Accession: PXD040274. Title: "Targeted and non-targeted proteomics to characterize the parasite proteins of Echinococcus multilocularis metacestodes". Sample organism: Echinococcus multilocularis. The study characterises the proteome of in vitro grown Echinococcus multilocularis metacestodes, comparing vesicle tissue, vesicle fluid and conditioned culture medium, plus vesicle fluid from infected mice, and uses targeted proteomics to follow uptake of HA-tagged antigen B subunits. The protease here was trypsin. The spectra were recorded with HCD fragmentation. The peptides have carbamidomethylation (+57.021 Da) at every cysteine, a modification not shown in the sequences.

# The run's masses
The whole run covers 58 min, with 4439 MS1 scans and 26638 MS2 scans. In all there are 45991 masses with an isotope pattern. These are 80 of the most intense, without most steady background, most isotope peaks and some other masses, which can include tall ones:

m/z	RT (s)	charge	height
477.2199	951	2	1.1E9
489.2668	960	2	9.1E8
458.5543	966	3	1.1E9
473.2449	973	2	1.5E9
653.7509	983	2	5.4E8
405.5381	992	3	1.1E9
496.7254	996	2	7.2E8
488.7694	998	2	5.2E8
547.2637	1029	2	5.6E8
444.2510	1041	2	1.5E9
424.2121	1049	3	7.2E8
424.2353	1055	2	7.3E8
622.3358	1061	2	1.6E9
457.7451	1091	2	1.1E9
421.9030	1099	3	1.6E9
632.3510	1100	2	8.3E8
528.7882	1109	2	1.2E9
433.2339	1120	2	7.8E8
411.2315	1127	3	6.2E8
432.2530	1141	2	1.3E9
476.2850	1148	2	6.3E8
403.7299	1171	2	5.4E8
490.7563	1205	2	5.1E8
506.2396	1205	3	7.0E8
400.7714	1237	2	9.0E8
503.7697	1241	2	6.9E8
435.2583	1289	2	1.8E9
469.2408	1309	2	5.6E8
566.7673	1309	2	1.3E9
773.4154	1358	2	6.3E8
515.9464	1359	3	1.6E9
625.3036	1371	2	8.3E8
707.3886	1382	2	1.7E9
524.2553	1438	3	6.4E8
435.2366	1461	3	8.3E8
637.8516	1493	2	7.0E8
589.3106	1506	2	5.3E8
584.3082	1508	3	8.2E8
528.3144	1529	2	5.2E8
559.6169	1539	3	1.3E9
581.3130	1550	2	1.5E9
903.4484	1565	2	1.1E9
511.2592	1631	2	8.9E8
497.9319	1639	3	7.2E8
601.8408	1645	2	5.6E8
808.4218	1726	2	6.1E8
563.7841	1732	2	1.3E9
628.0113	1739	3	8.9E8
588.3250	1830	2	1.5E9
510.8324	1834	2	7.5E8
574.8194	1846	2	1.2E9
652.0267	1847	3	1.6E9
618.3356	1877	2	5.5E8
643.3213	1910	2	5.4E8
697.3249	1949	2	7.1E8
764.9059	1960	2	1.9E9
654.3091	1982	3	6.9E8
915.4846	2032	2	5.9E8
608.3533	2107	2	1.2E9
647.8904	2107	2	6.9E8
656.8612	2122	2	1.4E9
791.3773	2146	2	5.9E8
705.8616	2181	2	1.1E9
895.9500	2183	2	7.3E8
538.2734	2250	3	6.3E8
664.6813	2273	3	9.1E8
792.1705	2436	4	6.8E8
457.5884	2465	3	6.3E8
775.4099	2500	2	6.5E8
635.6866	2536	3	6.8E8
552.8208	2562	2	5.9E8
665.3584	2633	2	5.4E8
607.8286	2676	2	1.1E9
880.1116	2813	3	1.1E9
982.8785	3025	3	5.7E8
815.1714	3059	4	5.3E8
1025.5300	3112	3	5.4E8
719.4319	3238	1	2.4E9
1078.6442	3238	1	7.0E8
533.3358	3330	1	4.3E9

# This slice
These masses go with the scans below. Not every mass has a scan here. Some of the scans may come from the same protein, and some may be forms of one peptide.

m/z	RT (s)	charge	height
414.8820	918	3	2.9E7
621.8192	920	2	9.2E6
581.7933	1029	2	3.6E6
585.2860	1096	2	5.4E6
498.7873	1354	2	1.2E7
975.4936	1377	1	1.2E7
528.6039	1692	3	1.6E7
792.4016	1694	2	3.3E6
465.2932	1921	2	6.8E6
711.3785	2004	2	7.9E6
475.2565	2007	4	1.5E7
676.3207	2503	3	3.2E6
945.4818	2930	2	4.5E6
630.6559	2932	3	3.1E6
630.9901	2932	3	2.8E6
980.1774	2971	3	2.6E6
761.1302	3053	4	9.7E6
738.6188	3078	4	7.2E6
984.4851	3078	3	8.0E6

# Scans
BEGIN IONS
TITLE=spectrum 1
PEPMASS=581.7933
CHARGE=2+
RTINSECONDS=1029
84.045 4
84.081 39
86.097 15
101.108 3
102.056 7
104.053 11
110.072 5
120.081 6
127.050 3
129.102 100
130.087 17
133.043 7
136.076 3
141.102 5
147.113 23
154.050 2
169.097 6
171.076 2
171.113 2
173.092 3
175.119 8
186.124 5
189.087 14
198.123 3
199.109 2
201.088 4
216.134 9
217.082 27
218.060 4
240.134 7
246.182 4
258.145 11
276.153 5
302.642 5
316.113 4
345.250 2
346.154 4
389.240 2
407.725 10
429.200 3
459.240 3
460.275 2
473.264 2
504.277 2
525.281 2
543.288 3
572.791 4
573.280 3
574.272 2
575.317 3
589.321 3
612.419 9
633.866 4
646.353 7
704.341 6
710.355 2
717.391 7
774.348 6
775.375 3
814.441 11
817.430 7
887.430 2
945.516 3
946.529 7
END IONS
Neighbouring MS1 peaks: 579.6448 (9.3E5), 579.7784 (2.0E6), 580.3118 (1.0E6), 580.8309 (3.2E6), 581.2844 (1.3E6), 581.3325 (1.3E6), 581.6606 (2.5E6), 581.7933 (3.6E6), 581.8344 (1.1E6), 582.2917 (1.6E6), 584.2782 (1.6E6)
Likeliest peptide: CGKIDEALEK
Assignment confidence: secure, 99%
Annotation: y1-H2O (129.102); immonium K-NH3 (84.081); y1 (147.113); y1-NH3 (130.087); immonium L/I (86.097); y2-H2O (258.145); immonium E (102.056); y7 (817.430); a1 (133.043); b7 (774.348); y6 (704.341); y2 (276.153); internal DEA (316.113); b3 (346.154); immonium E-H2O (84.045); p-H2O++ (572.791); b2 (218.060); y5 (589.321); y8 (945.516); p-NH3++ (573.280); b4 (459.240); internal IDEA (429.200); immonium K (101.108); b8 (887.430); y4 (460.275); y3 (389.240); y8++ (473.264); b5 (574.272)

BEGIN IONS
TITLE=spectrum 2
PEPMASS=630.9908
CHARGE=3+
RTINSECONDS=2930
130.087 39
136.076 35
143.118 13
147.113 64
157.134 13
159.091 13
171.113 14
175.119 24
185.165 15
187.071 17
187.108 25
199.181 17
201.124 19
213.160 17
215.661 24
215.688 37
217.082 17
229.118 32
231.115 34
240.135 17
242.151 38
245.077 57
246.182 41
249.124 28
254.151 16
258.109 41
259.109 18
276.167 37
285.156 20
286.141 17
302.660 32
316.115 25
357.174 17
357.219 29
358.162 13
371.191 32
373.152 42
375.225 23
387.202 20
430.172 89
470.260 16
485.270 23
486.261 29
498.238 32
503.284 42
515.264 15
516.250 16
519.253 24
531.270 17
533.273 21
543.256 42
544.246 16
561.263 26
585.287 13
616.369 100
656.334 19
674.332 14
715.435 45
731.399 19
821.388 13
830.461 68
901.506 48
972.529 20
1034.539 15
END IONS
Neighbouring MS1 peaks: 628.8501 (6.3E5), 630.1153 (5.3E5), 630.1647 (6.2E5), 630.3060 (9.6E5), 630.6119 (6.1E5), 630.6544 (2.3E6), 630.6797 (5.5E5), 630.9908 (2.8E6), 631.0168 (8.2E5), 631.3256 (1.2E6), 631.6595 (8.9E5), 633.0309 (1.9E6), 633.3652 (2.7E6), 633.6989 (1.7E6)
Likeliest peptide: EFNGLIDEAADVLQEVK isolated at M+1
Assignment confidence: secure, 99%
Annotation: y5 (616.369); b4-H2O (430.172); y7 (830.461); y1 (147.113); internal DE (245.077); y8 (901.506); y6 (715.435); b5-H2O (543.256); y4 (503.284); b3-H2O (373.152); internal QE (258.109); y2 (246.182); y1-NH3 (130.087); internal LQ (242.151); internal ID (229.118); internal LQE (371.191); y4-NH3 (486.261); y3-H2O (357.219); a2 (249.124); b5 (561.263); internal DEA (316.115); y3 (375.225); y4-H2O (485.270); a5 (533.273); internal NGL (285.156); y9 (972.529); b6-H2O (656.334); internal ID-CO (201.124); b2-H2O (259.109); internal ADV (286.141); internal AD (187.071); internal DE-CO (217.082); internal QEV (357.174); internal VL (213.160); internal VLQE (470.260); b5-NH3 (544.246); internal VL-CO (185.165); internal GL (171.113); internal IDE (358.162); internal GL-CO (143.118)

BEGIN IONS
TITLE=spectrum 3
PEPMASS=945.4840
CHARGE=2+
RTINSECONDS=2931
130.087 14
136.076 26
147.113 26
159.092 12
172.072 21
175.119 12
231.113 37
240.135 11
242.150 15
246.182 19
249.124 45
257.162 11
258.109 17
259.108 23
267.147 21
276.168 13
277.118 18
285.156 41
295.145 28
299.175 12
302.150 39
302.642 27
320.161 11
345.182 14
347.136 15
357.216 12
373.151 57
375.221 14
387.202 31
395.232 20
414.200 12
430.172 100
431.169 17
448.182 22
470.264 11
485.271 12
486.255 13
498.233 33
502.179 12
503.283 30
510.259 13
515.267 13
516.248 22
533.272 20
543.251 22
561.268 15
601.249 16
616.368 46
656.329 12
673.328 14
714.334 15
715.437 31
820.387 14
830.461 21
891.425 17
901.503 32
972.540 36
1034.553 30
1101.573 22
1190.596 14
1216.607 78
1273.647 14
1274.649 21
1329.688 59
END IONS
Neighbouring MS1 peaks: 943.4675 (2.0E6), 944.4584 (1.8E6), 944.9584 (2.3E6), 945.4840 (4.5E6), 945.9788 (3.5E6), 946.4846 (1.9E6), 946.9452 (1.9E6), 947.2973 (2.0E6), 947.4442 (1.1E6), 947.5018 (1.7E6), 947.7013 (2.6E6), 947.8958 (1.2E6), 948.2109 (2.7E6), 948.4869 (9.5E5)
Likeliest peptide: EFNGLIDEAADVLQEVK
Assignment confidence: probable, 90%
Annotation: b4-H2O (430.172); y11 (1216.607); y12 (1329.688); b3-H2O (373.151); y5 (616.368); a2 (249.124); internal NGL (285.156); y9 (972.540); y8 (901.503); y6 (715.437); y4 (503.283); y1 (147.113); b2-H2O (259.108); y10 (1101.573); b4 (448.182); b5-H2O (543.251); y7 (830.461); internal NG (172.072); a5 (533.272); y2 (246.182); b2 (277.118); internal QE (258.109); internal LQ (242.150); b5 (561.268); y1-NH3 (130.087); y3 (375.221); y4-NH3 (486.255); y4-H2O (485.271); y3-H2O (357.216); internal VLQE (470.264)

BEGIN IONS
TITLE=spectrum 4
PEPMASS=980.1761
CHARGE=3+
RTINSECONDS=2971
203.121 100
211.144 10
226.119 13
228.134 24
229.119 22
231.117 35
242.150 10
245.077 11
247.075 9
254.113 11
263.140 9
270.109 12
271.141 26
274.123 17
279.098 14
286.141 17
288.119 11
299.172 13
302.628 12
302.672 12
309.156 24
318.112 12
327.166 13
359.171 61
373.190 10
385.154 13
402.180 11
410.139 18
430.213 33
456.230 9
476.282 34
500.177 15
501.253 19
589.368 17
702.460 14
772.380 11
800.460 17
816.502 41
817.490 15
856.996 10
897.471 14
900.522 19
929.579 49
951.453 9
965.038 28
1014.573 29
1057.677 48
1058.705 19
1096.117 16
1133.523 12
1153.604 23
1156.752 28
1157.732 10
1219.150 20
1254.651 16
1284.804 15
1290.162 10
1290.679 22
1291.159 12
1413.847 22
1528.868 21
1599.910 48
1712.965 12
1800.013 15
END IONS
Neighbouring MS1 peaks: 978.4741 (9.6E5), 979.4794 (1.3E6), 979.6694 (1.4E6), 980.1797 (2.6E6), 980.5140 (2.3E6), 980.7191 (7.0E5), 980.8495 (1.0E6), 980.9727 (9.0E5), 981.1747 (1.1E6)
Likeliest peptide: MVQAAMDYVESIADEQVKLNLISTLR isolated at M+1
Assignment confidence: secure, 99%
Annotation: a2 (203.121); b3 (359.171); y8 (929.579); y9 (1057.677); y14 (1599.910); y7 (816.502); b2 (231.117); y4 (476.282); b4 (430.213); y18++ (1014.573); y17++ (965.038); y10 (1156.752); internal QAA (271.141); internal VQ (228.134); y20++ (1153.604); internal VE (229.119); y12 (1413.847); y13 (1528.868); y21++ (1219.150); y16++ (900.522); b5 (501.253); internal MDY (410.139); y5 (589.368); internal AAM (274.123); y14++ (800.460); y22++ (1254.651); y19++ (1096.117); y11 (1284.804); y16 (1800.013); y6 (702.460); internal DY (279.098); internal VQA (299.172); internal AMD (318.112); y15 (1712.965); internal QAAM (402.180); internal DE (245.077); y23++ (1290.162); y15++ (856.996); internal YV (263.140); internal MD (247.075)

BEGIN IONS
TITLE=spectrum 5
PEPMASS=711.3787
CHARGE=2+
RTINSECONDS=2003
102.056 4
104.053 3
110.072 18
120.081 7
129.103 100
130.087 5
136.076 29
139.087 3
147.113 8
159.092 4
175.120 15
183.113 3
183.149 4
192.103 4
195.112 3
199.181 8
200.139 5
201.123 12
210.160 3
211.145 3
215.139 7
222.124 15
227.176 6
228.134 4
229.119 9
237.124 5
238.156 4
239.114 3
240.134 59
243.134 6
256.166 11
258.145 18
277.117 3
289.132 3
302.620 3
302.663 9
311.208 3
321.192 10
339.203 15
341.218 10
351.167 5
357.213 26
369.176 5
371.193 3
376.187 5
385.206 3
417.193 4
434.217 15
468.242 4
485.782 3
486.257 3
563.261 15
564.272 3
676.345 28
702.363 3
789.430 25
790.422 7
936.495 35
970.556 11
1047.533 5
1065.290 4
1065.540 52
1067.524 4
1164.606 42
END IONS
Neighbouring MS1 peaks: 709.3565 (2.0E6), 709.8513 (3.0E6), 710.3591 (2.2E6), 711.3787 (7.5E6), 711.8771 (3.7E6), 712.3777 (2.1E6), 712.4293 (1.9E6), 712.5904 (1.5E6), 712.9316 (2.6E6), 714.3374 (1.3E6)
Likeliest peptide: EKVEFILEQMR
Assignment confidence: secure, 99%
Annotation: b2-H2O (240.134); y8 (1065.540); y9 (1164.606); y7 (936.495); y5 (676.345); b3 (357.213); y6 (789.430); b2 (258.145); b3-H2O (339.203); y4 (563.261); y3 (434.217); y1 (175.120); internal VE-CO (201.123); internal VE (229.119); internal IL-CO (199.181); immonium F (120.081); internal LE-CO (215.139); internal IL (227.176); internal LE (243.134); internal VEF (376.187); y8-H2O (1047.533); b4-H2O (468.242); y3-NH3 (417.193); a1 (102.056); internal LEQ (371.193); immonium M (104.053); internal EF (277.117); b4 (486.257); y2-NH3 (289.132)

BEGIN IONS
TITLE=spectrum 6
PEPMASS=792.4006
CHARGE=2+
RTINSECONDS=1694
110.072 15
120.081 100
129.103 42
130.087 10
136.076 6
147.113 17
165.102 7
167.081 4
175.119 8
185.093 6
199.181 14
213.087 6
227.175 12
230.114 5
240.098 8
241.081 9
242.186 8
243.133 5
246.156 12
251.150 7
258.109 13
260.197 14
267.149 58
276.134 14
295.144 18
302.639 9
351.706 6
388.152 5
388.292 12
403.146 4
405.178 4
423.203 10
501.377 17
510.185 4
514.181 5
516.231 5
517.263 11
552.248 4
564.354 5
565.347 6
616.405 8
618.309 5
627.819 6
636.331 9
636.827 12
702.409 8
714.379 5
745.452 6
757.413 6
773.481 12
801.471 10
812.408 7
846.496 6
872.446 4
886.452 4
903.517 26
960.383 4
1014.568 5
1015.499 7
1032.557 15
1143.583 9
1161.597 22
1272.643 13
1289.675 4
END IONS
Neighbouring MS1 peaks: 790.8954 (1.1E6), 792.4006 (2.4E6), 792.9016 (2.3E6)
Likeliest peptide: FFQEEGTEDLKLK
Assignment confidence: secure, 99%
Annotation: immonium F (120.081); a2 (267.149); y1-H2O (129.103); y8 (903.517); y10 (1161.597); b2 (295.144); y4 (501.377); y1 (147.113); y9 (1032.557); y2 (260.197); internal FQ (276.134); y11-NH3 (1272.643); internal QE (258.109); y11-NH3++ (636.827); y3 (388.292); y1-NH3 (130.087); b3 (423.203); y10-H2O (1143.583); y11-H2O++ (636.331); y2-H2O (242.186); internal QE-H2O (240.098); y5 (616.405); y6 (745.452); y7 (846.496); internal QE-CO (230.114); y11 (1289.675); internal GTED (403.146); b4 (552.248); internal FQE (405.178)

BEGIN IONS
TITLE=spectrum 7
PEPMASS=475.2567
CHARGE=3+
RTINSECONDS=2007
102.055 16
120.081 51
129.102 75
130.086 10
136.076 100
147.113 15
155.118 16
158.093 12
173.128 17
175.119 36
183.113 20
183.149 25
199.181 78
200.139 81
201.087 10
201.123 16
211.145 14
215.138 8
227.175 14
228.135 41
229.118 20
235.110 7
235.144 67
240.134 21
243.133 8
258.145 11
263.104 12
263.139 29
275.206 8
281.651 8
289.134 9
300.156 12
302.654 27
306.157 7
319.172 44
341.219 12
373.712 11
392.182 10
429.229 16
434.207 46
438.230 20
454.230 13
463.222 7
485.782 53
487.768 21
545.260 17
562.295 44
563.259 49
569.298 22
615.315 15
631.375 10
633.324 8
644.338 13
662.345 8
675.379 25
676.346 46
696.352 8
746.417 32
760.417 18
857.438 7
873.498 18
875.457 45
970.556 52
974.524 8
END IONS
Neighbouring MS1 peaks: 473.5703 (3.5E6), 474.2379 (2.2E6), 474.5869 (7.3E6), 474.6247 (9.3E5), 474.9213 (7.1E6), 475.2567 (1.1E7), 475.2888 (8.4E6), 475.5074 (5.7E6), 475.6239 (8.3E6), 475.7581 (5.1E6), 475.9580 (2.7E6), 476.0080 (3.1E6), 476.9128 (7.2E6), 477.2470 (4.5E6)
Likeliest peptide: EKVEFILEQMR isolated at M+2
Assignment confidence: secure, 99%
Annotation: immonium F (120.081); y4 (563.259); y5 (676.346); y1 (175.119); b6 (746.417); b2-H2O (240.134); a1 (102.055); b5-H2O (615.315); y1-NH3 (158.093); b6++ (373.712); b2 (258.145); y2-NH3 (289.134); b5 (633.324); y2 (306.157)

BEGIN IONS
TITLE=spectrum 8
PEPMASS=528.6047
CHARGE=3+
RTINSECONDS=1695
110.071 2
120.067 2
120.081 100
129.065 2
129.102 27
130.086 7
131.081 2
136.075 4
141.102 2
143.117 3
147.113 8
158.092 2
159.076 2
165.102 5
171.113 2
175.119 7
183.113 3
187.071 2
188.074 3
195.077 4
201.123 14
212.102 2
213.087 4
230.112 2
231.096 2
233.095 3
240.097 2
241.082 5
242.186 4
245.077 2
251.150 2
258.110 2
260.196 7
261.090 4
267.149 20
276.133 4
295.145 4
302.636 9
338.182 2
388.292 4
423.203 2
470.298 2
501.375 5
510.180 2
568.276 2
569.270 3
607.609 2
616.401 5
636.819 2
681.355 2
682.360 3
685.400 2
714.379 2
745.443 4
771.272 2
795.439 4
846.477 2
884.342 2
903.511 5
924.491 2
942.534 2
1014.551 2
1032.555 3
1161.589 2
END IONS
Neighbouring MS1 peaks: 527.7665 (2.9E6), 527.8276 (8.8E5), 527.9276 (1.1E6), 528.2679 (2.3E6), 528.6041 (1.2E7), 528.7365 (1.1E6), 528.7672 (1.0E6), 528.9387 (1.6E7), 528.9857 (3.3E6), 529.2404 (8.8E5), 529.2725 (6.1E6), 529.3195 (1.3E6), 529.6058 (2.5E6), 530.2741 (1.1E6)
Same neutral mass as scan 6, at another charge and at about the same time. Shared peaks include that scan's y2, y3, y4, y5, y6, y8, y9 and y10.
Likeliest peptide: FFQEEGTEDLKLK
Assignment confidence: secure, 99%
Annotation: immonium F (120.081); y1-H2O (129.102); a2 (267.149); y1 (147.113); y1-NH3 (130.086); y2 (260.196); y4 (501.375); y5 (616.401); y8 (903.511); y3 (388.292); y2-H2O (242.186); internal FQ (276.133); b2 (295.145); internal TE-H2O (213.087); y6 (745.443); y9 (1032.555); internal GT (159.076); internal ED (245.077); b3 (423.203); internal TE (231.096); internal QE (258.110); internal DLKL (470.298); y10 (1161.589); internal QE-H2O (240.097); y9-H2O (1014.551); internal EG (187.071); y11-NH3++ (636.819); internal QE-CO (230.112); internal GT-CO (131.081)

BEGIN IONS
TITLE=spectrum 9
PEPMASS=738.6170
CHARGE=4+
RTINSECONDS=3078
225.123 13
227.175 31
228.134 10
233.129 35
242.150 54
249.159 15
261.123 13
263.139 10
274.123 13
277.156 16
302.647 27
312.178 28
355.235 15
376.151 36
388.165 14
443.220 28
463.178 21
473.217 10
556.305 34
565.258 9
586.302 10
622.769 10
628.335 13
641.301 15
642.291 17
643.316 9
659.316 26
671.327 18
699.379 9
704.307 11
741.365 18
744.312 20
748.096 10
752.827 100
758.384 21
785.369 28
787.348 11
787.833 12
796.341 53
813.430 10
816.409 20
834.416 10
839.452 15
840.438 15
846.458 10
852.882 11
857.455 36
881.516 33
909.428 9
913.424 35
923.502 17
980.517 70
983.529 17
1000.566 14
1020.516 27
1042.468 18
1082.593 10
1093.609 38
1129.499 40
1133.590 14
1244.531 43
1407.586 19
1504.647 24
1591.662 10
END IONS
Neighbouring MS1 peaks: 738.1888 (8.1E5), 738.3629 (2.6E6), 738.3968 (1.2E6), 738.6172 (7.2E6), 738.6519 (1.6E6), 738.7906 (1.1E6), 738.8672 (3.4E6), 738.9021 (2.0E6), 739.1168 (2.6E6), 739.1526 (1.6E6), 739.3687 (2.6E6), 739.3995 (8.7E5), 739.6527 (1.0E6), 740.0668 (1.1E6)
Likeliest peptide: SALCNIVVYLILSPYDSEQNDLMHR isolated at M+1
Assignment confidence: secure, 99%
Annotation: y12++ (752.827); y13++ (796.341); y10 (1244.531); y9 (1129.499); internal PYD (376.151); b8 (857.455); internal PY-CO (233.129); y7 (913.424); y4 (556.305); internal LI (227.175); y6 (785.369); y2 (312.178); y3 (443.220); b9 (1020.516); b6 (659.316); y12 (1504.647); b7 (758.384); y12-NH3++ (744.312); y11 (1407.586); y8 (1042.468); y5 (671.327); b7-NH3 (741.365); b6-NH3 (642.291); internal YL (277.156); internal YL-CO (249.159); b8-H2O (839.452); b6-H2O (641.301); b10 (1133.590); internal LCN (388.165); internal PY (261.123); internal LC (274.123); y13-NH3++ (787.833); y11++ (704.307); y14++ (852.882); y13-H2O++ (787.348); y10++ (622.769); internal NI (228.134); internal VY (263.139); y13 (1591.662); y15++ (909.428); y9++ (565.258)

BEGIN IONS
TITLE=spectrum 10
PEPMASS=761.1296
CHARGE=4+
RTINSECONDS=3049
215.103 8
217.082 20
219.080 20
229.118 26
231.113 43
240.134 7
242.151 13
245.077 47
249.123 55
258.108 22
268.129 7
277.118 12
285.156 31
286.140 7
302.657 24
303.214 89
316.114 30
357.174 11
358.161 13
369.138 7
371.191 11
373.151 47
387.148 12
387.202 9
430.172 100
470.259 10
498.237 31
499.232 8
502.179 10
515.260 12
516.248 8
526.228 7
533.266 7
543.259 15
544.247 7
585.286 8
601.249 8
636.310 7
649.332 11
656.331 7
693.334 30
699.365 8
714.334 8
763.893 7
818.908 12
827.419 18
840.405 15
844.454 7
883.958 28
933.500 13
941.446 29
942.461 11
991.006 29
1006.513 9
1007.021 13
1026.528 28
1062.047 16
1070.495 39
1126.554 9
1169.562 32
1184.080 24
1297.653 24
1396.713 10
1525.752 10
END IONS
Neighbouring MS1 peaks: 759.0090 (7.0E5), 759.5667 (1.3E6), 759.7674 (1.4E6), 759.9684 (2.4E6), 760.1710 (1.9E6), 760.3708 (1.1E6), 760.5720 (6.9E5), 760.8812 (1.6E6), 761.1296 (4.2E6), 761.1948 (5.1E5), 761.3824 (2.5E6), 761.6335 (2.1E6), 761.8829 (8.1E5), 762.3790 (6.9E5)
Likeliest peptide: EFNGLIDEAADVLQEVKVETFGSMDKR isolated at M+1
Assignment confidence: secure, 99%
Annotation: b4-H2O (430.172); y2 (303.214); a2 (249.123); b3-H2O (373.151); internal DE (245.077); y9 (1070.495); y10 (1169.562); internal NGL (285.156); internal DEA (316.114); y6 (693.334); y17++ (991.006); y8 (941.446); y18++ (1026.528); y15++ (883.958); internal ID (229.118); y21++ (1184.080); y11 (1297.653); internal QE (258.108); internal SM (219.080); internal DE-CO (217.082); y14++ (827.419); y19++ (1062.047); y7 (840.405); b5-H2O (543.259); internal LQ (242.151); internal IDE (358.161); y16++ (933.500); b2 (277.118); y14-NH3++ (818.908); internal DEAA (387.148); internal LQE (371.191); internal QEV (357.174); y11++ (649.332); internal VLQE (470.259); y13 (1525.752); y12 (1396.713); y20++ (1126.554); y10++ (585.286); internal DV (215.103); y5 (636.310); internal ADV (286.140); b6-H2O (656.331); b5-NH3 (544.247)

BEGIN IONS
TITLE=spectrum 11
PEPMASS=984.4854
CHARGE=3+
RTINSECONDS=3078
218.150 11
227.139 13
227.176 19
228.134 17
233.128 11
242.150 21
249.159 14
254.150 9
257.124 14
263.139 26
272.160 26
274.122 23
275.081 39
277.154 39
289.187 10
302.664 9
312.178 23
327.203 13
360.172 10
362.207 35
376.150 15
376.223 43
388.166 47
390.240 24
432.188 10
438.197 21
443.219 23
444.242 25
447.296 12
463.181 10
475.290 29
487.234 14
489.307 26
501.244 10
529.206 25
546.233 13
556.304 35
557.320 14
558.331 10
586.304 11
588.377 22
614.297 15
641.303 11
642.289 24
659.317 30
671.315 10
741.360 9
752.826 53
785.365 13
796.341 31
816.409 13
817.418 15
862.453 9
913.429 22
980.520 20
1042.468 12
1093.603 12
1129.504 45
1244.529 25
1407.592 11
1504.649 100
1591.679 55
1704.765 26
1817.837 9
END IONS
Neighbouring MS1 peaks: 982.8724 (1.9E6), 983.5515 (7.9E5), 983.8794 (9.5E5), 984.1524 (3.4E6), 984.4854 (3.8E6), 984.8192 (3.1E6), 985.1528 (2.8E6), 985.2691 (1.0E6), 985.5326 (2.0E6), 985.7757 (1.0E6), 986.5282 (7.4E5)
Likeliest peptide: SALCNIVVYLILSPYDSEQNDLMHR isolated at M+1
Assignment confidence: secure, 99%
Annotation: y12 (1504.649); y13 (1591.679); y12++ (752.826); internal LCN (388.166); y9 (1129.504); internal VYL (376.223); internal CN (275.081); internal YL (277.154); internal VVY (362.207); y4 (556.304); y13++ (796.341); b6 (659.317); internal IVVY (475.290); y14 (1704.765); b3 (272.160); internal VY (263.139); internal VYLI (489.307); y10 (1244.529); b5-NH3 (529.206); b6-NH3 (642.289); internal YLI (390.240); y2 (312.178); y3 (443.219); internal LC (274.122); y7 (913.429); internal LI (227.176); internal NI (228.134); internal PYD (376.150); internal YL-CO (249.159); internal CNIV (487.234); y6 (785.365); internal NIV (327.203); b5 (546.233); y8 (1042.468); b6-H2O (641.303); y11 (1407.592); internal LCNI (501.244); b4 (432.188); internal SPYD (463.181); b3-H2O (254.150); b7-NH3 (741.360); y15 (1817.837)

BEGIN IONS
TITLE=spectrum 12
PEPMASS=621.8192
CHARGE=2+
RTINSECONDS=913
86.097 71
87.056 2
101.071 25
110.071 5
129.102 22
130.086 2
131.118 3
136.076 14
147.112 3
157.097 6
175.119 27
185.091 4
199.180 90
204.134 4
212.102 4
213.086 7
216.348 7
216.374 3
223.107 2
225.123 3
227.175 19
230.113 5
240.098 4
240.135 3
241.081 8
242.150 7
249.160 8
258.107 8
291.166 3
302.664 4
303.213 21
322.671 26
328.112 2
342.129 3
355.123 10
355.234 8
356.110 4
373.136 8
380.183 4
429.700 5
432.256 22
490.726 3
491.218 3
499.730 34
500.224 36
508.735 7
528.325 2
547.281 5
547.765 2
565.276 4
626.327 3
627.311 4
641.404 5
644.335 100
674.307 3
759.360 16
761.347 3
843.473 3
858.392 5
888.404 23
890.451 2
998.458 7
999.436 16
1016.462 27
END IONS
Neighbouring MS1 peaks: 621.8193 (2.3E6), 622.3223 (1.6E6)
Likeliest peptide: LIQEDPDEKR
Assignment confidence: secure, 99%
Annotation: y5 (644.335); a2 (199.180); immonium L/I (86.097); y8-NH3++ (500.224); y8-H2O++ (499.730); y8 (1016.462); y1 (175.119); y5++ (322.671); immonium Q (101.071); y7 (888.404); y3 (432.256); y2 (303.213); b2 (227.175); y6 (759.360); y8-NH3 (999.436); internal QED-H2O (355.123); internal QE (258.107); b3 (355.234); internal QED (373.136); y8++ (508.735); internal IQ (242.150); internal DP (213.086); y8-H2O (998.458); internal QE-CO (230.113); y4 (547.281); y9++ (565.276); internal DP-CO (185.091); internal QE-H2O (240.098); y5-NH3 (627.311); y6++ (380.183); internal EDP (342.129); y5-H2O (626.327); internal DPD (328.112)

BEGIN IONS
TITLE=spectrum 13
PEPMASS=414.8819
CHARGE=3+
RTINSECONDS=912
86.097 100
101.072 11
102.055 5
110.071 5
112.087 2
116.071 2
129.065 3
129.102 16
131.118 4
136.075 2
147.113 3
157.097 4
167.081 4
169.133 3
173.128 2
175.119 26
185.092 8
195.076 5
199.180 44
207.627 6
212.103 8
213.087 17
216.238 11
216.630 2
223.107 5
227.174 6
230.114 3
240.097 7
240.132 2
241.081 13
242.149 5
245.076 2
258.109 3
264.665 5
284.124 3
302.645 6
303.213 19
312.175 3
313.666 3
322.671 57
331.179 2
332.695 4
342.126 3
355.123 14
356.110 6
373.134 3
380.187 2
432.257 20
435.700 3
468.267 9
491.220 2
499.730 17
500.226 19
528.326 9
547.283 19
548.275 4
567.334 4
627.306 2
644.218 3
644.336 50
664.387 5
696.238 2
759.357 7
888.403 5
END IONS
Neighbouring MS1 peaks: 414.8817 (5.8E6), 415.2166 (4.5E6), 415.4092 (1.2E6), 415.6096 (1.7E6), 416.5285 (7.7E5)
The same neutral mass as scan 12, at another charge and at about the same time. The peaks in common include that scan's y2, y3, y4, y5, y5++, y6, y6++ and y7.
Likeliest peptide: LIQEDPDEKR
Assignment confidence: secure, 99%
Annotation: immonium L/I (86.097); y5++ (322.671); y5 (644.336); a2 (199.180); y1 (175.119); y3 (432.257); y8-NH3++ (500.226); y2 (303.213); y4 (547.283); y8-H2O++ (499.730); internal DP (213.087); internal QED-H2O (355.123); immonium Q (101.072); internal DP-CO (185.092); y6 (759.357); internal QE-H2O (240.097); y3-H2O++ (207.627); b2 (227.174); y7 (888.403); immonium E (102.055); internal IQ (242.149); y5-H2O++ (313.666); internal QE-CO (230.114); internal EDP (342.126); internal QED (373.134); internal QE (258.109); y7-H2O++ (435.700); y5-NH3 (627.306); internal ED (245.076); y6++ (380.187); immonium R-NH3 (112.087); y3++ (216.630)

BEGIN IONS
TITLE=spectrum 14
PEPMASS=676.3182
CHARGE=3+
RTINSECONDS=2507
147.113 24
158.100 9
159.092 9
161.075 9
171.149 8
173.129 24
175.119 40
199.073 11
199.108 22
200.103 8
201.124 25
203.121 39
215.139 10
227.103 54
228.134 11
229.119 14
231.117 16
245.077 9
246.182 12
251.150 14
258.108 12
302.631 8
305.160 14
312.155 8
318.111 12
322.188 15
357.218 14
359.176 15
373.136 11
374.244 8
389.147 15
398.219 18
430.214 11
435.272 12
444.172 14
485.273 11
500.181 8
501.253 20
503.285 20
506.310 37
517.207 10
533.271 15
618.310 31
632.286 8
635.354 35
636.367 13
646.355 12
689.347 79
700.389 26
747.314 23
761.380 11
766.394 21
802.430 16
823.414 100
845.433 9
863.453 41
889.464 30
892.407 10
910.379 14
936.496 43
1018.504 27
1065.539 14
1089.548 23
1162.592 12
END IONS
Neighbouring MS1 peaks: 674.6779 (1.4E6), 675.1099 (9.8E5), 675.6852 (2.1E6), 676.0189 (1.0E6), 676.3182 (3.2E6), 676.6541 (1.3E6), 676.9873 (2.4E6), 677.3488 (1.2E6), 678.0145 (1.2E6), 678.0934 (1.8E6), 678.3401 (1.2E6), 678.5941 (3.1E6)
Likeliest peptide: MVQAAMDYVESIADEQVK
Assignment confidence: secure, 99%
Annotation: y6 (689.347); a2 (203.121); y5 (618.310); y8 (889.464); y9 (1018.504); y1 (147.113); b7 (747.314); b5 (501.253); y4 (503.285); y7 (802.430); b2 (231.117); internal AAMD (389.147); b3 (359.176); b8 (910.379); y3-NH3 (357.218); internal ADEQ (444.172); y2 (246.182); internal AMD (318.111); y4-H2O (485.273); b4 (430.214); internal DEQ (373.136); b6 (632.286); y3 (374.244)

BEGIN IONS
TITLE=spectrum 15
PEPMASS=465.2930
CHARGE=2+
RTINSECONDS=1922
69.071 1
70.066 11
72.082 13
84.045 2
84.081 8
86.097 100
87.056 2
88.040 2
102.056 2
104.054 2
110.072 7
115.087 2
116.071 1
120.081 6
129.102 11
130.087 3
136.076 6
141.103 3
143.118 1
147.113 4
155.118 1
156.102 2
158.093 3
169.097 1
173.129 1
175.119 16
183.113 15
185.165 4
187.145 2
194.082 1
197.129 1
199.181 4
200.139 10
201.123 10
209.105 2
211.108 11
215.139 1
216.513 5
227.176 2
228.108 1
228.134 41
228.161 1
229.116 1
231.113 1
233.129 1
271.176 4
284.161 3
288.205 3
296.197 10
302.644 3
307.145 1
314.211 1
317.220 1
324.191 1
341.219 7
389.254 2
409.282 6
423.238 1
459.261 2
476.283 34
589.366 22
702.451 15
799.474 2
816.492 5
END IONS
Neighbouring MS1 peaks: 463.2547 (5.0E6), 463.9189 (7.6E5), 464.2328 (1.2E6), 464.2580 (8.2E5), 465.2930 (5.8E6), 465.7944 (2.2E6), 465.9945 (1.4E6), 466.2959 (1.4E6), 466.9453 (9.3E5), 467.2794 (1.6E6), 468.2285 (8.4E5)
Likeliest peptide: LNLISTLR
Assignment confidence: secure, 99%
Annotation: immonium L/I (86.097); b2 (228.134); y4 (476.283); y5 (589.366); y1 (175.119); internal IS-H2O (183.113); y6 (702.451); b2-NH3 (211.108); a2 (200.139); internal IS (201.123); b3 (341.219); y7 (816.492); y2-NH3 (271.176); internal LI-CO (199.181); y1-NH3 (158.093); y2 (288.205); y4-NH3 (459.261); y7-NH3 (799.474); y3 (389.254); internal TL-CO (187.145); internal LI (227.176); immonium N (87.056); internal TL (215.139); internal IS-CO (173.129); b3-NH3 (324.191); internal TL-H2O (197.129)

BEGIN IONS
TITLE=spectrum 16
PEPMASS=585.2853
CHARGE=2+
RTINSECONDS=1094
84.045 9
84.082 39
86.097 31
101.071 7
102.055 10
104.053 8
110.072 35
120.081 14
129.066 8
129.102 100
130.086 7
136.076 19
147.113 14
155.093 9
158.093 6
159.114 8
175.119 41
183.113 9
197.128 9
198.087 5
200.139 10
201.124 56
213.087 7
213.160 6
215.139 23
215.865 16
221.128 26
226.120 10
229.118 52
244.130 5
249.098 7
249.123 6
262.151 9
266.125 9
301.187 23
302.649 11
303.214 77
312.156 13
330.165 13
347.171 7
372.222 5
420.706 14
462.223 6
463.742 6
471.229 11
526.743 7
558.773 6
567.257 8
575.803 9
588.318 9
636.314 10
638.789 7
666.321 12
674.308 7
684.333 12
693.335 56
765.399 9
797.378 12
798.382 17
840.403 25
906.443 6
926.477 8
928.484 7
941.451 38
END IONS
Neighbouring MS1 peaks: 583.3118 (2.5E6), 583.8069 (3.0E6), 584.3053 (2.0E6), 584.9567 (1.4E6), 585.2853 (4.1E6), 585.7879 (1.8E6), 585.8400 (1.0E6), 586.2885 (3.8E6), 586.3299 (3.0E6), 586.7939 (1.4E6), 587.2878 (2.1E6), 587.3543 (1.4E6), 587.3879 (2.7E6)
Likeliest peptide: VETFGSMDKR
Assignment confidence: secure, 99%
Annotation: y2 (303.214); a2 (201.124); y6 (693.335); b2 (229.118); y1 (175.119); immonium K-NH3 (84.082); y8 (941.451); internal TF-CO (221.128); y7 (840.403); immonium F (120.081); y7++ (420.706); b3 (330.165); b3-H2O (312.156); y8++ (471.229); immonium E (102.055); y5 (636.314); immonium E-H2O (84.045); immonium M (104.053); y6++ (347.171); y9-H2O++ (526.743); y8-H2O++ (462.223); internal TF (249.123); y1-NH3 (158.093); internal DK (244.130)

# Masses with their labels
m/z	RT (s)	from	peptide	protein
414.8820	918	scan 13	LIQEDPDEKR	26S proteasome non ATPase regulatory subunit 12 (A0A068Y1P4)
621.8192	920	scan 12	LIQEDPDEKR	26S proteasome non ATPase regulatory subunit 12 (A0A068Y1P4)
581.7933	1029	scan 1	CGKIDEALEK	26S proteasome non ATPase regulatory subunit 12 (A0A068Y1P4)
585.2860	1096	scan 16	VETFGSMDKR	26S proteasome non ATPase regulatory subunit 12 (A0A068Y1P4)
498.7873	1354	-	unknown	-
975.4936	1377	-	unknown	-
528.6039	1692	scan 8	FFQEEGTEDLKLK	26S proteasome non ATPase regulatory subunit 12 (A0A068Y1P4)
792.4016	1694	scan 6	FFQEEGTEDLKLK	26S proteasome non ATPase regulatory subunit 12 (A0A068Y1P4)
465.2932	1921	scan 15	LNLISTLR	26S proteasome non ATPase regulatory subunit 12 (A0A068Y1P4)
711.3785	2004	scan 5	EKVEFILEQMR	26S proteasome non ATPase regulatory subunit 12 (A0A068Y1P4)
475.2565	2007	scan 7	EKVEFILEQMR isolated at M+2	26S proteasome non ATPase regulatory subunit 12 (A0A068Y1P4)
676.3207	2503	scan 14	MVQAAMDYVESIADEQVK	26S proteasome non ATPase regulatory subunit 12 (A0A068Y1P4)
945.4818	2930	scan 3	EFNGLIDEAADVLQEVK	26S proteasome non ATPase regulatory subunit 12 (A0A068Y1P4)
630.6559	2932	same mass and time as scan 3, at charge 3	EFNGLIDEAADVLQEVK	26S proteasome non ATPase regulatory subunit 12 (A0A068Y1P4)
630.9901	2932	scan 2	EFNGLIDEAADVLQEVK isolated at M+1	26S proteasome non ATPase regulatory subunit 12 (A0A068Y1P4)
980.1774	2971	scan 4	MVQAAMDYVESIADEQVKLNLISTLR isolated at M+1	26S proteasome non ATPase regulatory subunit 12 (A0A068Y1P4)
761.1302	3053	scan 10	EFNGLIDEAADVLQEVKVETFGSMDKR isolated at M+1	26S proteasome non ATPase regulatory subunit 12 (A0A068Y1P4)
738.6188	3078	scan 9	SALCNIVVYLILSPYDSEQNDLMHR isolated at M+1	26S proteasome non ATPase regulatory subunit 12 (A0A068Y1P4)
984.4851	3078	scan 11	SALCNIVVYLILSPYDSEQNDLMHR isolated at M+1	26S proteasome non ATPase regulatory subunit 12 (A0A068Y1P4)

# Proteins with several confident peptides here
- Scans 1, 2, 3, 4, 5, 6, 7, 8, 9, 10, 11, 12, 13, 14, 15 and 16: 11 peptides of 26S proteasome non ATPase regulatory subunit 12 (EmuJ_000421800, A0A068Y1P4). These scans cover residues 27-36, 94-119, 144-181, 203-215 and 245-279 of its 442 residues.